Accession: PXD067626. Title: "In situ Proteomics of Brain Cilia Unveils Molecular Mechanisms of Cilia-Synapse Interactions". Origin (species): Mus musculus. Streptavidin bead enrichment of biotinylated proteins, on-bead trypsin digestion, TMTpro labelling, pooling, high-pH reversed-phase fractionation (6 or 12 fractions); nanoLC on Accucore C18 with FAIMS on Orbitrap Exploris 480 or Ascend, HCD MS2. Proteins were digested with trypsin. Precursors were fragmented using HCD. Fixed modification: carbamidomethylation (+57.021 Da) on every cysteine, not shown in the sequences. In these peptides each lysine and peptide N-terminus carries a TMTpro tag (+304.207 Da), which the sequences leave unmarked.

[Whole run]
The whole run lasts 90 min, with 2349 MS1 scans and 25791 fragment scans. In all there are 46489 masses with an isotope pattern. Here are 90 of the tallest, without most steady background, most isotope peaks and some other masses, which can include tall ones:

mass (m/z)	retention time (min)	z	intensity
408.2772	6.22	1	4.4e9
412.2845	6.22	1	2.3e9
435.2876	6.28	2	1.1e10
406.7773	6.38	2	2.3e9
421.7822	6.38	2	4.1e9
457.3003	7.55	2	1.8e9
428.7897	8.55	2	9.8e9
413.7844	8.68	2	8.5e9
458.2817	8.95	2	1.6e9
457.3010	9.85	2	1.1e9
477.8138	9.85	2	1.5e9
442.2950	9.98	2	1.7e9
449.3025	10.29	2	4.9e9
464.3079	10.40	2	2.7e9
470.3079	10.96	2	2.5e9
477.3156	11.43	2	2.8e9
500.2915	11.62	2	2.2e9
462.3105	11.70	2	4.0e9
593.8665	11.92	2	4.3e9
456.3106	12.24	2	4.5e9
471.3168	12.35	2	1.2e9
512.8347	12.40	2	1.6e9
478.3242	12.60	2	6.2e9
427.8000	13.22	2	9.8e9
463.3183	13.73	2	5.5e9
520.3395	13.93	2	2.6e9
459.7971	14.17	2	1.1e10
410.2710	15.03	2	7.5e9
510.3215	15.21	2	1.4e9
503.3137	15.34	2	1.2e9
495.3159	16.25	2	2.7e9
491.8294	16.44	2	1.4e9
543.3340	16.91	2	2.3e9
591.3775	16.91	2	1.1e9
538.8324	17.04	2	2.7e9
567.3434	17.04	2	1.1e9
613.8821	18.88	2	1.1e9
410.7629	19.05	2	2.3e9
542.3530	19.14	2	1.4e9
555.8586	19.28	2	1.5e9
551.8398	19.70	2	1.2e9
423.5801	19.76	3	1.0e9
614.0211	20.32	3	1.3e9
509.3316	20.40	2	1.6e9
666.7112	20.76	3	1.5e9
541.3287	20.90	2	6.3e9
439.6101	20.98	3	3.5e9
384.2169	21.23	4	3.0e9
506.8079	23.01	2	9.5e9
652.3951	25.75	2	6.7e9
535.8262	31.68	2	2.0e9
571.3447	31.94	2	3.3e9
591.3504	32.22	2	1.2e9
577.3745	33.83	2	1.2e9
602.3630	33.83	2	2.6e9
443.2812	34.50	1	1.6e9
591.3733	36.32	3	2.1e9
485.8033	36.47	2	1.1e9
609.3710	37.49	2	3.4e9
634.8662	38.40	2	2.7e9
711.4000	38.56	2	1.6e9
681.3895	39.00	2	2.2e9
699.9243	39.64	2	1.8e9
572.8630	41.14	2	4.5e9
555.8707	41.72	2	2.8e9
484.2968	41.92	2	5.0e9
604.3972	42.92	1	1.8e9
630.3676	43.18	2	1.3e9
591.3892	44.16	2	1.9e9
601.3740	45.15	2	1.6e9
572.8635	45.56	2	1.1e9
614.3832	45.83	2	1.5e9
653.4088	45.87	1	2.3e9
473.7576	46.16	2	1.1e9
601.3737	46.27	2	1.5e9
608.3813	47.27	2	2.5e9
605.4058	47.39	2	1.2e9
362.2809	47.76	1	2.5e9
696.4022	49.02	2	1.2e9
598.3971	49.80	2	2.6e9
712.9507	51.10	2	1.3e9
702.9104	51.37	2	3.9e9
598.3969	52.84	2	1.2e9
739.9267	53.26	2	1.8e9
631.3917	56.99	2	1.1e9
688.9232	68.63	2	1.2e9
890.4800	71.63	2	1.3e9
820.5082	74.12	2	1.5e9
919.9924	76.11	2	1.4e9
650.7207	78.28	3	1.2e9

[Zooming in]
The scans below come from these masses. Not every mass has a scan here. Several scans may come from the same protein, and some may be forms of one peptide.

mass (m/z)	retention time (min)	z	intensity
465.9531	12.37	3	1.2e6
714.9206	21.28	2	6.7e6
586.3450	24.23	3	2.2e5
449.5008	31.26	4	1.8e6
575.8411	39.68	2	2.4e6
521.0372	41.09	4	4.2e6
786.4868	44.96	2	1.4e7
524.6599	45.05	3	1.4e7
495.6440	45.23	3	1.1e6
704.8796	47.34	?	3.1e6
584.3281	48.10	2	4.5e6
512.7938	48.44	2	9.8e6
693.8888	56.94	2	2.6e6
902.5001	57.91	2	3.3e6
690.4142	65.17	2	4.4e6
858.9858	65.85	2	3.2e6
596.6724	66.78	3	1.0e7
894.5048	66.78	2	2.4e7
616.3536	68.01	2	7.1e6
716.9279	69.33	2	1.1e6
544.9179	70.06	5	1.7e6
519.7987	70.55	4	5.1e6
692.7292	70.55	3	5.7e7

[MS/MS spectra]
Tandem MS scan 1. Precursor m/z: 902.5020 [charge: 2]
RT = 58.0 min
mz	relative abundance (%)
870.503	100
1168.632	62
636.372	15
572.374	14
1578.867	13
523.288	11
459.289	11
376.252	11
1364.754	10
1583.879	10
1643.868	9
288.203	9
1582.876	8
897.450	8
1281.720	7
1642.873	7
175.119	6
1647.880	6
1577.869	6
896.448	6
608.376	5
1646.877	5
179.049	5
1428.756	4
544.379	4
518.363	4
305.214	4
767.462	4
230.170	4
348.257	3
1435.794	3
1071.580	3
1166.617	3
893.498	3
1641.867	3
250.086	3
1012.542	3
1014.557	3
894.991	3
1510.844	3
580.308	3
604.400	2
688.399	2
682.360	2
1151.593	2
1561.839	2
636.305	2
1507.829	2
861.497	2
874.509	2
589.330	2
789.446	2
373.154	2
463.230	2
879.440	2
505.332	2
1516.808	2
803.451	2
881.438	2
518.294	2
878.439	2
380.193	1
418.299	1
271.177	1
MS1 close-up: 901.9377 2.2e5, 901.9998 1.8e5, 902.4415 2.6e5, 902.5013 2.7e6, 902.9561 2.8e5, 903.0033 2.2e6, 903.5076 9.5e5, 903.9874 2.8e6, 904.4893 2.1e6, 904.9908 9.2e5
Peptide matches:
* AM(ox)IPGPQTVATEIR, near certain
Peaks accounted for: 175.119 -> y1, 271.177 -> y2-17, 288.203 -> y2, 305.214 -> cleaved tag, 348.257 -> a1, 376.252 -> b1, 380.193 -> int. PGPQ, 459.289 -> b2-64, 518.294 -> y4, 523.288 -> b2, 572.374 -> b3-64, 580.308 -> int. PGPQTV, 589.330 -> y5, 608.376 -> a3, 636.372 -> b3, 688.399 -> y6, 789.446 -> y7, 870.503 -> prec-64^2+, 893.498 -> prec-18^2+, 1014.557 -> y9, 1071.580 -> y10, 1168.632 -> y11, 1281.720 -> y12, 1364.754 -> y13-64, 1428.756 -> y13, 1516.808 -> b12

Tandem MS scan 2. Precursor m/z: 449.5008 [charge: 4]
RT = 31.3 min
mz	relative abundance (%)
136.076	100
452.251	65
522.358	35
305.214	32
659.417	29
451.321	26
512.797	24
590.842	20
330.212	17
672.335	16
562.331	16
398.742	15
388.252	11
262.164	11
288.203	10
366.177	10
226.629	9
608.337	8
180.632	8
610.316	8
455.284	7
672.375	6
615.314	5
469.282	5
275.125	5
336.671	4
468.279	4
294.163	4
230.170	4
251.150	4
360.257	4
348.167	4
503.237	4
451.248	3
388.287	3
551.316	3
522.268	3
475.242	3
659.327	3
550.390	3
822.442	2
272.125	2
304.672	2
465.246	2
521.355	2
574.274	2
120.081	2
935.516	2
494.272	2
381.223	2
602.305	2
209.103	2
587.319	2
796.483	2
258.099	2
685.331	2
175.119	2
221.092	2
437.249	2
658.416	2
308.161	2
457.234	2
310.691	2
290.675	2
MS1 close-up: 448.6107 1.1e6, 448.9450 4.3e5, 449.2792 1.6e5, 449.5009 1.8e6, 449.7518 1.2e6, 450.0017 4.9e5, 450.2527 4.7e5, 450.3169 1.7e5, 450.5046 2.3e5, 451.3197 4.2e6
Peptide matches:
* M(ox)YGVDLHHAK, near certain
Peaks accounted for: 136.076 -> imm Y, 209.103 -> int. HA, 221.092 -> int. YG, 251.150 -> int. LH, 272.125 -> int. GVD, 275.125 -> int. HH, 305.214 -> cleaved tag, 330.212 -> y3^2+, 366.177 -> int. DLH, 398.742 -> y4^2+, 451.321 -> y1, 452.251 -> b1, 455.284 -> y5^2+, 465.246 -> int. VDLH, 503.237 -> int. DLHH, 512.797 -> y6^2+, 522.358 -> y2, 551.316 -> b2-64, 562.331 -> y7^2+, 587.319 -> a2, 590.842 -> y8^2+, 608.337 -> b3-64, 615.314 -> b2, 659.417 -> y3, 672.335 -> b3, 672.375 -> y9^2+, 796.483 -> y4, 935.516 -> b6-64

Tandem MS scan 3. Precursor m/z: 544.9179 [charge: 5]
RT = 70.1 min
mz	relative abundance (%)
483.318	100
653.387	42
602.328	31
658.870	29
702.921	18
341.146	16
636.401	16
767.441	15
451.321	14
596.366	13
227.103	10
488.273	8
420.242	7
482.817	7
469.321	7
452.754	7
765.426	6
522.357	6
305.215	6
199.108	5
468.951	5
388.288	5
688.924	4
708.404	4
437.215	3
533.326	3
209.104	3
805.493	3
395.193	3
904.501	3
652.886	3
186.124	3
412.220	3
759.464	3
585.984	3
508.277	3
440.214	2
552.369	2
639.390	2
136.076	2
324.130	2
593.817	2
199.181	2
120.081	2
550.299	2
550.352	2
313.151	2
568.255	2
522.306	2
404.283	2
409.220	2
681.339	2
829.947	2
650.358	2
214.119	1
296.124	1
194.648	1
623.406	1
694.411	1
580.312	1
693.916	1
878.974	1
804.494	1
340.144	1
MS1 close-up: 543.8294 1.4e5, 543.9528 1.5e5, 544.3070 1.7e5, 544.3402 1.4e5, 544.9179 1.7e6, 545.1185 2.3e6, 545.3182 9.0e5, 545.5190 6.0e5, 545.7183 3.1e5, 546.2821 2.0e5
Peptide matches:
* DLKPENVLLDAHMNAK, near certain
Peaks accounted for: 186.124 -> int. NV-28, 199.108 -> int. PE-28, 209.104 -> int. AH, 214.119 -> int. NV, 227.103 -> int. PE, 305.215 -> cleaved tag, 324.130 -> int. DAH, 340.144 -> int. AHM, 341.146 -> int. PEN, 420.242 -> b1, 437.215 -> int. LDAH, 440.214 -> int. PENV, 451.321 -> y1, 452.754 -> y5^2+, 483.318 -> b3^2+, 488.273 -> y6^2+, 522.357 -> y2, 533.326 -> b2, 585.984 -> y13^3+, 593.817 -> y8-17^2+, 596.366 -> b5^2+, 602.328 -> y8^2+, 636.401 -> y3, 650.358 -> y9-17^2+, 653.387 -> b6^2+, 658.870 -> y9^2+, 693.916 -> b7-18^2+, 694.411 -> b7-17^2+, 702.921 -> b7^2+, 708.404 -> y10^2+, 759.464 -> b8^2+, 765.426 -> y11^2+, 767.441 -> y4, 829.947 -> y12^2+, 904.501 -> y5

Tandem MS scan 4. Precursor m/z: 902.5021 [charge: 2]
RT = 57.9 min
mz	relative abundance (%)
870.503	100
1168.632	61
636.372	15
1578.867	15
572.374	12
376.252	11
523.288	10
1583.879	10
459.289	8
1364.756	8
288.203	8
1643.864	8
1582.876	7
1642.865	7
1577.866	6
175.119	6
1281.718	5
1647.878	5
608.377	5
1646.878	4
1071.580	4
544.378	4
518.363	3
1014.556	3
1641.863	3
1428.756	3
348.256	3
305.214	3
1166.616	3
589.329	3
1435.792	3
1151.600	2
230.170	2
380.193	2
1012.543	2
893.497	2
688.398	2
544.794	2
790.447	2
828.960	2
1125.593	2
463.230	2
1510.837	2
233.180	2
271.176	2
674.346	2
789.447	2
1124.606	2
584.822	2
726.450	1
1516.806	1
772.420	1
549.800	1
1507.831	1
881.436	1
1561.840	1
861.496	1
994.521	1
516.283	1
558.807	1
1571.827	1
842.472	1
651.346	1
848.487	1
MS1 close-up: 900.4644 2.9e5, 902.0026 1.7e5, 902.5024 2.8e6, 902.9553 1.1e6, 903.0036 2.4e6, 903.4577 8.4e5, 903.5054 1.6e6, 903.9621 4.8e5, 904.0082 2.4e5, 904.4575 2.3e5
Same precursor as scan 1 and at about the same time. Recurring here: scan 1's y5, y6, y7, y9, y10, y11, y12 and y13.
Peptide matches:
* AM(ox)IPGPQTVATEIR, near certain
Peaks accounted for: 175.119 -> y1, 271.176 -> y2-17, 288.203 -> y2, 305.214 -> cleaved tag, 348.256 -> a1, 376.252 -> b1, 380.193 -> int. PGPQ, 459.289 -> b2-64, 523.288 -> b2, 572.374 -> b3-64, 584.822 -> y11^2+, 589.329 -> y5, 608.377 -> a3, 636.372 -> b3, 688.398 -> y6, 726.450 -> b5-64, 789.447 -> y7, 790.447 -> b5, 870.503 -> prec-64^2+, 893.497 -> prec-18^2+, 1014.556 -> y9, 1071.580 -> y10, 1151.600 -> y11-17, 1168.632 -> y11, 1281.718 -> y12, 1364.756 -> y13-64, 1428.756 -> y13, 1516.806 -> b12

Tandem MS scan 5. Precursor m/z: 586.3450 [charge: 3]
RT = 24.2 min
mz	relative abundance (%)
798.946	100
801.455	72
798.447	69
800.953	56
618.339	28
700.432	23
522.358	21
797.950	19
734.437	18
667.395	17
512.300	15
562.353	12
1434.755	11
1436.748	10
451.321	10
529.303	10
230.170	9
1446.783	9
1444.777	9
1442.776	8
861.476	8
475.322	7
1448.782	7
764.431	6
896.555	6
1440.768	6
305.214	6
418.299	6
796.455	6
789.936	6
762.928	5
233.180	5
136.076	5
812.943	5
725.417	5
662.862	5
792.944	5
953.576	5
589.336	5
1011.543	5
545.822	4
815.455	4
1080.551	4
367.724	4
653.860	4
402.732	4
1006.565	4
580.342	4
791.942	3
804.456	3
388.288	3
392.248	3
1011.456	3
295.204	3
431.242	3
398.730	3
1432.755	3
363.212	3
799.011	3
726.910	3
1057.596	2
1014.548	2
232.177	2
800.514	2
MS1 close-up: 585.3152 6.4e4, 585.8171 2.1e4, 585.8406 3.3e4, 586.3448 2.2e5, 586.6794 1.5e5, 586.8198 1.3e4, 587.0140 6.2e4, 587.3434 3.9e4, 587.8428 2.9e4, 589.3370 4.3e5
Peptide matches:
* LGPQPVGHSEK, near certain
Peaks accounted for: 305.214 -> cleaved tag, 402.732 -> y4^2+, 418.299 -> b1, 431.242 -> y5^2+, 451.321 -> y1, 475.322 -> b2, 529.303 -> y7^2+, 545.822 -> b8^2+, 562.353 -> y2-18, 580.342 -> prec-18^3+, 589.336 -> b9^2+, 653.860 -> b10^2+, 667.395 -> y3, 700.432 -> b4, 804.456 -> y4, 861.476 -> y5, 896.555 -> b6, 953.576 -> b7, 1057.596 -> y7

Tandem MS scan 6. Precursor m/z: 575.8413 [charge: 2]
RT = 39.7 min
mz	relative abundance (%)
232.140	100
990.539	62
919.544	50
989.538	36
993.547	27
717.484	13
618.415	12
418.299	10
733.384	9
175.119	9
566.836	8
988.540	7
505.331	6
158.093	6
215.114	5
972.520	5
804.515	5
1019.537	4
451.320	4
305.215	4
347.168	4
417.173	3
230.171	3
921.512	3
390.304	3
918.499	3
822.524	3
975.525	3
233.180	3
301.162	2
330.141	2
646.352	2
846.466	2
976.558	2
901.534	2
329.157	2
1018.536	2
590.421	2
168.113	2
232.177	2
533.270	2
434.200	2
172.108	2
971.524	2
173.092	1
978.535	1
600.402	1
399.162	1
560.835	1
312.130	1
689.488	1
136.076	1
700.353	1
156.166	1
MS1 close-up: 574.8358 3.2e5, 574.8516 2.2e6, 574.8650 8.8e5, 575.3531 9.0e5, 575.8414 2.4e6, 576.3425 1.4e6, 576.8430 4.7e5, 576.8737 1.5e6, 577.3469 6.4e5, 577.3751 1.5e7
Peptide matches:
* LSLVSN(deam)GR, near certain
Peaks accounted for: 158.093 -> y1-17, 175.119 -> y1, 215.114 -> y2-17, 232.140 -> y2, 305.215 -> cleaved tag, 329.157 -> y3-18, 330.141 -> y3-17, 347.168 -> y3, 390.304 -> a1, 417.173 -> y4-17, 418.299 -> b1, 434.200 -> y4, 505.331 -> b2, 533.270 -> y5, 566.836 -> prec-18^2+, 590.421 -> a3, 600.402 -> b3-18, 618.415 -> b3, 646.352 -> y6, 689.488 -> a4, 717.484 -> b4, 733.384 -> y7, 804.515 -> b5, 901.534 -> b6-18, 919.544 -> b6, 976.558 -> b7

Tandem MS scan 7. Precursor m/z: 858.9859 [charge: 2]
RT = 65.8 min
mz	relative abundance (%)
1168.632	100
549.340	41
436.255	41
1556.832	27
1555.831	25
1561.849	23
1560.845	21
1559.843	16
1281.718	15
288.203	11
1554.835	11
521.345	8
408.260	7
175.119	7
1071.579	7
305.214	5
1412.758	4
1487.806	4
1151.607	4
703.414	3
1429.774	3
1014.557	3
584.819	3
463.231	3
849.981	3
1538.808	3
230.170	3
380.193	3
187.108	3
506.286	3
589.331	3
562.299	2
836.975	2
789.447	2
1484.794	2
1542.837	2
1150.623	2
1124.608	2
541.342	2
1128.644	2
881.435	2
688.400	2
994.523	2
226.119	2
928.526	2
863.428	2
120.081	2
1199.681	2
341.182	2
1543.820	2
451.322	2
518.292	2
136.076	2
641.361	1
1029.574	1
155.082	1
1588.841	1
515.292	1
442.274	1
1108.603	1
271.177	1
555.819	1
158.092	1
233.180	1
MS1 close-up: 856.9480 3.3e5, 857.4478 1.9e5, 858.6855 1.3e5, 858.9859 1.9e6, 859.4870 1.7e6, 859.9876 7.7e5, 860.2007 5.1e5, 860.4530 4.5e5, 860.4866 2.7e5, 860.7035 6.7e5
Relative to scan 1, this peptide measures about 87.03 Da lighter. The peaks in common include scan 1's y4, y5, y6, y7, y9, y10, y11 and y12. Shifted by that mass: scan 1's b2 to 436.255 (b1 here), b3 to 549.340 (b2 here), b12 to 1429.774 (b11 here).
Peptide matches:
* MIPGPQTVATEIR, near certain
Peaks accounted for: 155.082 -> int. PG, 158.092 -> y1-17, 175.119 -> y1, 226.119 -> int. PQ, 271.177 -> y2-17, 288.203 -> y2, 305.214 -> cleaved tag, 380.193 -> int. PGPQ, 408.260 -> a1, 436.255 -> b1, 518.292 -> y4, 521.345 -> a2, 549.340 -> b2, 584.819 -> y11^2+, 589.331 -> y5, 641.361 -> y12^2+, 688.400 -> y6, 703.414 -> b4, 789.447 -> y7, 849.981 -> prec-18^2+, 928.526 -> b6, 1014.557 -> y9, 1029.574 -> b7, 1071.579 -> y10, 1128.644 -> b8, 1150.623 -> y11-18, 1151.607 -> y11-17, 1168.632 -> y11, 1199.681 -> b9, 1281.718 -> y12, 1429.774 -> b11

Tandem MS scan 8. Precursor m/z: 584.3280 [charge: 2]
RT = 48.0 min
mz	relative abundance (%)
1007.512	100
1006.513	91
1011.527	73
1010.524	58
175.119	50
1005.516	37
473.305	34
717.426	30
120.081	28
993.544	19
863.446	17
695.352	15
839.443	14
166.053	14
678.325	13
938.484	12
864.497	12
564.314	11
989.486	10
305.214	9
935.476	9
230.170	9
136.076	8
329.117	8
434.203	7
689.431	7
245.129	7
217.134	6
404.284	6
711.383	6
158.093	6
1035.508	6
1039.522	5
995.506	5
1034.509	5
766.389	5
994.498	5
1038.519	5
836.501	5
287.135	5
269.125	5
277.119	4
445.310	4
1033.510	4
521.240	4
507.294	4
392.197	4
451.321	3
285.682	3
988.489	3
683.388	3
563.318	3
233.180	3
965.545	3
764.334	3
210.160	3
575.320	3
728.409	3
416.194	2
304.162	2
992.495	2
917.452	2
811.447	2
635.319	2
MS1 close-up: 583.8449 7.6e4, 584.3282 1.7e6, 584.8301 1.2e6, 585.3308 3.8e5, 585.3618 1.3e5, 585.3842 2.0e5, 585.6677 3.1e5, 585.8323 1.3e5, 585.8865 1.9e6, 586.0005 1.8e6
Peptide matches:
* PAPFFER, near certain
Peaks accounted for: 120.081 -> imm F, 158.093 -> y1-17, 175.119 -> y1, 287.135 -> y2-17, 304.162 -> y2, 305.214 -> cleaved tag, 392.197 -> int. PFF, 434.203 -> y3-17, 445.310 -> a2, 473.305 -> b2, 521.240 -> int. PFFE, 575.320 -> prec-18^2+, 678.325 -> y5-17, 689.431 -> a4, 695.352 -> y5, 717.426 -> b4, 766.389 -> y6, 836.501 -> a5, 864.497 -> b5, 965.545 -> a6, 993.544 -> b6

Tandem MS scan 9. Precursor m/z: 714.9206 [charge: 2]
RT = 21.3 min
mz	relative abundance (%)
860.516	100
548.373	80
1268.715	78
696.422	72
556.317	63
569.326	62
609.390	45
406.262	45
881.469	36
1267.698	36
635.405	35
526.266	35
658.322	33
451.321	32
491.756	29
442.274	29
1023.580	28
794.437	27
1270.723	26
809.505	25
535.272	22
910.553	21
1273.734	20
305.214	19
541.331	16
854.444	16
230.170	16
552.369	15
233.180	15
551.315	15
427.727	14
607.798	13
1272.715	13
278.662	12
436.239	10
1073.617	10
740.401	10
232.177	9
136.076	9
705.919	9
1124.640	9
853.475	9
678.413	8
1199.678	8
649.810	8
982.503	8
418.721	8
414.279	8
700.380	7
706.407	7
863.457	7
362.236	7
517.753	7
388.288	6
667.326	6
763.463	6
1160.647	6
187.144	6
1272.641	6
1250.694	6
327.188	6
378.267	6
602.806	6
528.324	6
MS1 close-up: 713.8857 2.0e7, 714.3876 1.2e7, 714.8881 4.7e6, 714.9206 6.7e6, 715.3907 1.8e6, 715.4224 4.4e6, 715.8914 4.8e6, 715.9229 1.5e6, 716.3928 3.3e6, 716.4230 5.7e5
Peptide matches:
* TYPQSPK, near certain
Peaks accounted for: 136.076 -> imm Y, 305.214 -> cleaved tag, 378.267 -> a1, 406.262 -> b1, 451.321 -> y1, 541.331 -> a2, 548.373 -> y2, 551.315 -> b2-18, 569.326 -> b2, 635.405 -> y3, 705.919 -> prec-18^2+, 706.407 -> prec-17^2+, 763.463 -> y4, 794.437 -> b4, 853.475 -> a5, 860.516 -> y5, 863.457 -> b5-18, 881.469 -> b5, 1023.580 -> y6

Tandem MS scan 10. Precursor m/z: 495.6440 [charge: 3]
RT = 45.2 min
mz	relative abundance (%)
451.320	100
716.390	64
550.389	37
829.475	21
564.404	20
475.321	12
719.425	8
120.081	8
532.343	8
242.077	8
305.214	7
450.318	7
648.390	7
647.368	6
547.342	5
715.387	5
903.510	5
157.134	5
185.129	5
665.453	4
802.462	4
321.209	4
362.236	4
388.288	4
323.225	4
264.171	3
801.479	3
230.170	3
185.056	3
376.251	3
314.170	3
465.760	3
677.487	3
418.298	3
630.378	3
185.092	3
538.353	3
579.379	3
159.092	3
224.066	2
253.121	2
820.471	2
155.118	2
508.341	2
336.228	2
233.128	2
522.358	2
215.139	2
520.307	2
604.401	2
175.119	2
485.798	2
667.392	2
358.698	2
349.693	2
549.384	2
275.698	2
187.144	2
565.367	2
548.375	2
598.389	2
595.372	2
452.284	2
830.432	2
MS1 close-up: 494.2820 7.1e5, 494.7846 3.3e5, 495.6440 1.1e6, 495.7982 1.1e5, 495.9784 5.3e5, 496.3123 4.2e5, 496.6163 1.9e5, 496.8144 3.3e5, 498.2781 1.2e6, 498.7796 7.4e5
Peptide matches:
* IETATTLK, near certain
Peaks accounted for: 305.214 -> cleaved tag, 418.298 -> b1, 451.320 -> y1, 547.342 -> b2, 564.404 -> y2, 630.378 -> b3-18, 648.390 -> b3, 665.453 -> y3, 719.425 -> b4, 802.462 -> b5-18, 820.471 -> b5, 903.510 -> b6-18

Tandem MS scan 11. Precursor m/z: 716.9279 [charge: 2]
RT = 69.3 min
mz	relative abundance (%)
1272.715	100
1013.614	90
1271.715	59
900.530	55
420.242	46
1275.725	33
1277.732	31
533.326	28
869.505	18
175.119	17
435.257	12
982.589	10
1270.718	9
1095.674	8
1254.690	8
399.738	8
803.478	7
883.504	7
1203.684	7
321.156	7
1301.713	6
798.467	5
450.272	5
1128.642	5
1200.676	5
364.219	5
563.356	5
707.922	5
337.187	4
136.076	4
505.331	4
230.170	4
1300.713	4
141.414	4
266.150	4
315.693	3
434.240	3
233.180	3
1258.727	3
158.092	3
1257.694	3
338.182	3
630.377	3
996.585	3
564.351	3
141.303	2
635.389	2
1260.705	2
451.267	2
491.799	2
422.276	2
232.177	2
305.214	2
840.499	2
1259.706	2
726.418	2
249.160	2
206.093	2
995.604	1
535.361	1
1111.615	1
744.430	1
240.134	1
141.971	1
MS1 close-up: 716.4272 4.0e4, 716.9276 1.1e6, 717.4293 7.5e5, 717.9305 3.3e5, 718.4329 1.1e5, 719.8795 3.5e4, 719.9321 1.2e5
Peptide matches:
* DLPPAALLYR, near certain
Peaks accounted for: 136.076 -> imm Y, 158.092 -> y1-17, 175.119 -> y1, 240.134 -> int. PAA, 266.150 -> int. PPA, 305.214 -> cleaved tag, 321.156 -> y2-17, 337.187 -> int. PPAA, 338.182 -> y2, 420.242 -> b1, 434.240 -> y3-17, 450.272 -> int. PPAAL, 451.267 -> y3, 505.331 -> a2, 533.326 -> b2, 563.356 -> int. PPAALL, 564.351 -> y4, 630.377 -> b3, 635.389 -> y5, 707.922 -> prec-18^2+, 798.467 -> b5, 803.478 -> y7, 869.505 -> b6, 883.504 -> y8-17, 900.530 -> y8, 982.589 -> b7, 996.585 -> y9-17, 1013.614 -> y9, 1095.674 -> b8, 1258.727 -> b9

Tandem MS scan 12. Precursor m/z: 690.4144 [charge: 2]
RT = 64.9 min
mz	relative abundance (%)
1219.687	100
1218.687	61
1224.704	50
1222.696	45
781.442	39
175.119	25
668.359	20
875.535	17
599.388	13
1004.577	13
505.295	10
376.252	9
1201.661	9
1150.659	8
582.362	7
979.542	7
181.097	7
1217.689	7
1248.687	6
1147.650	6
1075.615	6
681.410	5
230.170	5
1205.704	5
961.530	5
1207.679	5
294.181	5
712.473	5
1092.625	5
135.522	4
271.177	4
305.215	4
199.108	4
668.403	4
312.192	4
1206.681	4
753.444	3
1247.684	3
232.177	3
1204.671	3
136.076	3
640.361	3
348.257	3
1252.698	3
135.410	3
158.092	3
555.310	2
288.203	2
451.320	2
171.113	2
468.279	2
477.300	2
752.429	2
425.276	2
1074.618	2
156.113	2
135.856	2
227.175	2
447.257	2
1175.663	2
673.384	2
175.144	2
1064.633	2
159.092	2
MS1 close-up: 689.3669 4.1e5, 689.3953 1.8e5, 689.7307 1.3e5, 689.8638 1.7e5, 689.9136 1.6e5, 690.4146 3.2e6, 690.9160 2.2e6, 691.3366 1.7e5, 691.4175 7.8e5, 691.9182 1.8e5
Peptide matches:
* AEYIPTIIR, near certain
Peaks accounted for: 136.076 -> imm Y, 158.092 -> y1-17, 175.119 -> y1, 271.177 -> y2-17, 288.203 -> y2, 294.181 -> int. IPT-18, 305.215 -> cleaved tag, 312.192 -> int. IPT, 348.257 -> a1, 376.252 -> b1, 425.276 -> int. IPTI, 477.300 -> a2, 505.295 -> b2, 582.362 -> y5-17, 599.388 -> y5, 640.361 -> a3, 668.359 -> b3, 681.410 -> prec-18^2+, 712.473 -> y6, 753.444 -> a4, 781.442 -> b4, 875.535 -> y7, 961.530 -> b6-18, 979.542 -> b6, 1004.577 -> y8, 1064.633 -> a7, 1074.618 -> b7-18, 1092.625 -> b7, 1205.704 -> b8

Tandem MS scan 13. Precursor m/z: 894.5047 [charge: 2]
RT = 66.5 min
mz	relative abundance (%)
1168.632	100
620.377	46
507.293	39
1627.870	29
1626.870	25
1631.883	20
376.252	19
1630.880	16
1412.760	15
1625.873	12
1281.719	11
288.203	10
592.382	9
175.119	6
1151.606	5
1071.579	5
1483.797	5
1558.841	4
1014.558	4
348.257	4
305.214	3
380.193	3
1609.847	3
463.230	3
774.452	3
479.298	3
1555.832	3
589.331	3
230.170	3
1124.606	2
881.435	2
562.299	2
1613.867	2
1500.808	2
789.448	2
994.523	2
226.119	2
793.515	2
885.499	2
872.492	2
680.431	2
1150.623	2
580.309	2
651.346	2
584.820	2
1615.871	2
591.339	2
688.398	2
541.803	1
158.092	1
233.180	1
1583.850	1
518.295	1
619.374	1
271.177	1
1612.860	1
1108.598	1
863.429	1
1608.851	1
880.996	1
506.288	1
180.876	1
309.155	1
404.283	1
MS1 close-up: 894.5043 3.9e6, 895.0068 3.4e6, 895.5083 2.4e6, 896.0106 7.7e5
Relative to scan 1, the neutral mass is about 15.99 Da lighter. Shared peaks include that scan's y4, y5, y6, y7, y9, y10, y11 and y12. Shifted by that mass: that scan's b2 to 507.293, b3 to 620.377, b12 to 1500.808, y13 to 1412.760.
Peptide matches:
* AMIPGPQTVATEIR, near certain
Peaks accounted for: 158.092 -> y1-17, 175.119 -> y1, 226.119 -> int. PQ, 271.177 -> y2-17, 288.203 -> y2, 305.214 -> cleaved tag, 348.257 -> a1, 376.252 -> b1, 380.193 -> int. PGPQ, 479.298 -> a2, 507.293 -> b2, 518.295 -> y4, 580.309 -> int. PGPQTV, 584.820 -> y11^2+, 589.331 -> y5, 592.382 -> a3, 620.377 -> b3, 688.398 -> y6, 774.452 -> b5, 789.448 -> y7, 885.499 -> prec-18^2+, 1014.558 -> y9, 1071.579 -> y10, 1150.623 -> y11-18, 1151.606 -> y11-17, 1168.632 -> y11, 1281.719 -> y12, 1412.760 -> y13, 1500.808 -> b12

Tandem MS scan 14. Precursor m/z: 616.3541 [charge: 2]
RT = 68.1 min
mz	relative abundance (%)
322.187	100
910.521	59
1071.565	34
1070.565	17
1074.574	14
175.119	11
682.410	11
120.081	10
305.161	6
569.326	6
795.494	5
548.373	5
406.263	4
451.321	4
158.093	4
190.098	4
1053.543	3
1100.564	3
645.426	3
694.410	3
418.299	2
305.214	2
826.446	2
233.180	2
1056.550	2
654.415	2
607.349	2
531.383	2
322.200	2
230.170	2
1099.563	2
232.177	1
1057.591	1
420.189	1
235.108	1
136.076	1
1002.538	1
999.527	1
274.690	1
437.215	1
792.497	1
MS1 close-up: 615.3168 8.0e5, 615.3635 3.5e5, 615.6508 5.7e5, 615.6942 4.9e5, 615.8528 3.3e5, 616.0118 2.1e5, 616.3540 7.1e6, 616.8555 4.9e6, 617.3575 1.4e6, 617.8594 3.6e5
Peptide matches:
* TYLLDFR, near certain
Peaks accounted for: 120.081 -> imm F, 136.076 -> imm Y, 158.093 -> y1-17, 175.119 -> y1, 305.161 -> y2-17, 305.214 -> cleaved tag, 322.187 -> y2, 406.263 -> b1, 420.189 -> y3-17, 437.215 -> y3, 569.326 -> b2, 607.349 -> prec-18^2+, 654.415 -> a3, 682.410 -> b3, 795.494 -> b4, 826.446 -> y6, 910.521 -> b5, 1057.591 -> b6

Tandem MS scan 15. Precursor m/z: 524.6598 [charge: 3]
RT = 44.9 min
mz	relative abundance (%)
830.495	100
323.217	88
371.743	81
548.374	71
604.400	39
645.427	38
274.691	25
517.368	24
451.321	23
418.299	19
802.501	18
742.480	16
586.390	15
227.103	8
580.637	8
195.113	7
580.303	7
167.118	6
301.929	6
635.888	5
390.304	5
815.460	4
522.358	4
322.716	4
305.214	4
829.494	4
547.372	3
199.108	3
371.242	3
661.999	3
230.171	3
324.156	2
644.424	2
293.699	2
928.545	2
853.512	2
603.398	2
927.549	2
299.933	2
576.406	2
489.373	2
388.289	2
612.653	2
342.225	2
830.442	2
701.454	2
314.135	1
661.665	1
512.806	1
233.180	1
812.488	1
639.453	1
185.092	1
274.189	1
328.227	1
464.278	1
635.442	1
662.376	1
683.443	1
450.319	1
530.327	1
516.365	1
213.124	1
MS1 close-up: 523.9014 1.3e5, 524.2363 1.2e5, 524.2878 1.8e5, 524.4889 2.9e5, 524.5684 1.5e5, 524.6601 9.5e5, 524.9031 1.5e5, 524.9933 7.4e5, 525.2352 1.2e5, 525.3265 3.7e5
Peptide matches:
* LVSPEPPPK, near certain
Peaks accounted for: 167.118 -> int. PP-28, 185.092 -> int. SP, 195.113 -> int. PP, 199.108 -> int. PE-28, 227.103 -> int. PE, 274.691 -> y2^2+, 305.214 -> cleaved tag, 314.135 -> int. SPE, 323.217 -> y3^2+, 324.156 -> int. PEP, 371.743 -> y4^2+, 390.304 -> a1, 418.299 -> b1, 451.321 -> y1, 489.373 -> a2, 517.368 -> b2, 548.374 -> y2, 576.406 -> a3, 586.390 -> b3-18, 604.400 -> b3, 645.427 -> y3, 683.443 -> b4-18, 701.454 -> b4, 742.480 -> y4, 802.501 -> a5, 812.488 -> b5-18, 830.495 -> b5, 853.512 -> y5-18, 927.549 -> b6, 928.545 -> b6 13C

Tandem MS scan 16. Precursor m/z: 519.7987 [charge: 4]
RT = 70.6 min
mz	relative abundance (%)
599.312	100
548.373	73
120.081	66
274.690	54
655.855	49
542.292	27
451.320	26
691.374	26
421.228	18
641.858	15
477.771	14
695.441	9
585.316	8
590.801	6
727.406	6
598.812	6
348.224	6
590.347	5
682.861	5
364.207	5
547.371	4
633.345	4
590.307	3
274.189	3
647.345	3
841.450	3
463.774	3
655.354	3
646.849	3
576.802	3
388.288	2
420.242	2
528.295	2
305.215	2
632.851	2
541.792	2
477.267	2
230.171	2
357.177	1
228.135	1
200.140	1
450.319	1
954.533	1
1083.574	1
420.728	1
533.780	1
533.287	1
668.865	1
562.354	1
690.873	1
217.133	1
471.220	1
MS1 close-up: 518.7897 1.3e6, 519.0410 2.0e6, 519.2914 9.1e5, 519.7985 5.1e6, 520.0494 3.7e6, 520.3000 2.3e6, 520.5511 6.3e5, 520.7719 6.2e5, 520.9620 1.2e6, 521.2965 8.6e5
Peptide matches:
* DGIHNLENIAFPK, near certain
Peaks accounted for: 120.081 -> imm F, 200.140 -> int. NL-28, 228.135 -> int. NL, 274.690 -> y2^2+, 305.215 -> cleaved tag, 348.224 -> y3^2+, 357.177 -> int. NLE, 364.207 -> b4^2+, 420.242 -> b1, 421.228 -> b5^2+, 451.320 -> y1, 471.220 -> int. NLEN, 477.267 -> b2, 477.771 -> b6^2+, 533.287 -> b7-18^2+, 533.780 -> b7-17^2+, 542.292 -> b7^2+, 548.373 -> y2, 562.354 -> a3, 590.307 -> b8-18^2+, 590.347 -> b3, 590.801 -> b8-17^2+, 599.312 -> b8^2+, 646.849 -> b9-18^2+, 647.345 -> b9-17^2+, 655.855 -> b9^2+, 682.861 -> b10-17^2+, 691.374 -> b10^2+, 695.441 -> y3, 727.406 -> b4, 841.450 -> b5, 954.533 -> b6, 1083.574 -> b7

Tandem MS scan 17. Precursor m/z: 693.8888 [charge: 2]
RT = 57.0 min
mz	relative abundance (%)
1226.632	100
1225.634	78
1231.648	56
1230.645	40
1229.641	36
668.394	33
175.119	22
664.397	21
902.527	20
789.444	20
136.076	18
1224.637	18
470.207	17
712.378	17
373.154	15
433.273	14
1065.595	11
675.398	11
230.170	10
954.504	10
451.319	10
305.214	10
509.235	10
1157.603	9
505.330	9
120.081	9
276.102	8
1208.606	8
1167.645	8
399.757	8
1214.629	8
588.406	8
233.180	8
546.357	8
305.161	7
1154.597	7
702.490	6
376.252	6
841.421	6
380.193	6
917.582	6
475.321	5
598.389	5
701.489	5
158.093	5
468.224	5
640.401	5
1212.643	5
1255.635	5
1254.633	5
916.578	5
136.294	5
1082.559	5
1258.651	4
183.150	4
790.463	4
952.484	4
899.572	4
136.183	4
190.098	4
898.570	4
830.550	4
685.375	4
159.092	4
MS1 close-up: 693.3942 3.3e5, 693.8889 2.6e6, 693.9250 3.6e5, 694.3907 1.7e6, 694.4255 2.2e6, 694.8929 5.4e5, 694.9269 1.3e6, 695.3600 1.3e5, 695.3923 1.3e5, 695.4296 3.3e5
Peptide matches:
* QLENLYFR, near certain
Peaks accounted for: 120.081 -> imm F, 136.076 -> imm Y, 158.093 -> y1-17, 175.119 -> y1, 305.161 -> y2-17, 305.214 -> cleaved tag, 433.273 -> b1, 468.224 -> y3-17, 546.357 -> b2, 675.398 -> b3, 685.375 -> prec-17^2+, 712.378 -> y5, 789.444 -> b4, 841.421 -> y6, 902.527 -> b5, 954.504 -> y7, 1065.595 -> b6

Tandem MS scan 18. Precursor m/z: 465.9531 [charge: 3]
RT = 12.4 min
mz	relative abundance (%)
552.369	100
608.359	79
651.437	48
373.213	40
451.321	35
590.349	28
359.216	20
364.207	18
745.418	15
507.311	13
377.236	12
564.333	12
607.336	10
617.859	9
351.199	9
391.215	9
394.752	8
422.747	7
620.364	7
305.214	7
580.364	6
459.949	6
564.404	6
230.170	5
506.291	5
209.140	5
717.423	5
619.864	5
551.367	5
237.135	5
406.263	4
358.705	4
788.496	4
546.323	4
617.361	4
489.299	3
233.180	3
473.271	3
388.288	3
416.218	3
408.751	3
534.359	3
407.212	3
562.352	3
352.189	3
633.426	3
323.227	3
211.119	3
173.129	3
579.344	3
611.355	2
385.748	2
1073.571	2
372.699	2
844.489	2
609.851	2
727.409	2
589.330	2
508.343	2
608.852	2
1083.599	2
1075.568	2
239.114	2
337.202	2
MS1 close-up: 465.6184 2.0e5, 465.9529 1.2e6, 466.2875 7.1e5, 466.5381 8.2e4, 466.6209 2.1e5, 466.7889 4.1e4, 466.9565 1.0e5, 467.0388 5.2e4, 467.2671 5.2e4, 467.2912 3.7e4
Peptide matches:
* TTTHVTK, near certain
Peaks accounted for: 209.140 -> int. HV-28, 211.119 -> int. TH-28, 237.135 -> int. HV, 239.114 -> int. TH, 305.214 -> cleaved tag, 364.207 -> b4-18^2+, 373.213 -> b4^2+, 385.748 -> y4-18^2+, 394.752 -> y4^2+, 406.263 -> b1, 422.747 -> b5^2+, 451.321 -> y1, 459.949 -> prec-18^3+, 473.271 -> b6^2+, 489.299 -> b2-18, 507.311 -> b2, 534.359 -> y2-18, 552.369 -> y2, 580.364 -> a3, 590.349 -> b3-18, 608.359 -> b3, 633.426 -> y3-18, 651.437 -> y3, 717.423 -> a4, 727.409 -> b4-18, 745.418 -> b4, 788.496 -> y4, 844.489 -> b5

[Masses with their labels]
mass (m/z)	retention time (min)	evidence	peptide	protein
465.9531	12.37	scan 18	TTTHVTK	Epb41l1
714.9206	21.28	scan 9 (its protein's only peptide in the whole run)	TYPQSPK	Map7d2 (rests on one peptide)
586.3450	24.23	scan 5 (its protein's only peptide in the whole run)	LGPQPVGHSEK	Ahi1 (rests on one peptide)
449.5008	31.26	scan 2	M(ox)YGVDLHHAK	Epb41l1 (or a close relative)
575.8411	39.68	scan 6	LSLVSN(deam)GR	Nsmf
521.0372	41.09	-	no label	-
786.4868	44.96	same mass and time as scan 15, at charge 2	LVSPEPPPK	Epb41l1
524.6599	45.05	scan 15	LVSPEPPPK	Epb41l1
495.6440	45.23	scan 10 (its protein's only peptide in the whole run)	IETATTLK	Ipo11 (rests on one peptide)
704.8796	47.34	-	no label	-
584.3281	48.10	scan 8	PAPFFER	Epb41l1
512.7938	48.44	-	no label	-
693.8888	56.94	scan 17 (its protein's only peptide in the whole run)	QLENLYFR	Frmd4a (or a close relative) (rests on one peptide)
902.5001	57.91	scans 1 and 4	AM(ox)IPGPQTVATEIR	Epb41l1
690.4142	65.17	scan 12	AEYIPTIIR	Nsmf
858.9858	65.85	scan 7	MIPGPQTVATEIR	Epb41l1
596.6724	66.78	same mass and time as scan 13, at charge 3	AMIPGPQTVATEIR	Epb41l1
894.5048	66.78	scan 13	AMIPGPQTVATEIR	Epb41l1
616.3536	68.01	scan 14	TYLLDFR	Prkaa1
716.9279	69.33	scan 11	DLPPAALLYR	FAM120A
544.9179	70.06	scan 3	DLKPENVLLDAHMNAK	Prkaa1
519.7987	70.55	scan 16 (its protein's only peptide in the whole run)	DGIHNLENIAFPK	Psmb2 (rests on one peptide)
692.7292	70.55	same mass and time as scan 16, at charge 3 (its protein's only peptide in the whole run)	DGIHNLENIAFPK	Psmb2 (rests on one peptide)

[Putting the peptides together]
- Scans 1, 2, 4, 7, 8, 13, 15 and 18: 6 peptides of Band 4.1-like protein 1 (Epb41l1, Q9Z2H5). These scans cover residues 282-291, 376-384, 413-419, 766-779 and 805-811 of its 879 residues. 1 of the peptides could also come from a close relative.
- Scans 3 and 14: 2 peptides of 5'-AMP-activated protein kinase catalytic subunit alpha-1 (Prkaa1, Q5EG47). These scans cover residues 150-165 and 469-475 of its 559 residues.
- Scans 6 and 12: 2 peptides of NMDA receptor synaptonuclear signaling and neuronal migration factor (Nsmf, Q99NF2). These scans cover residues 71-78 and 360-368 of its 532 residues.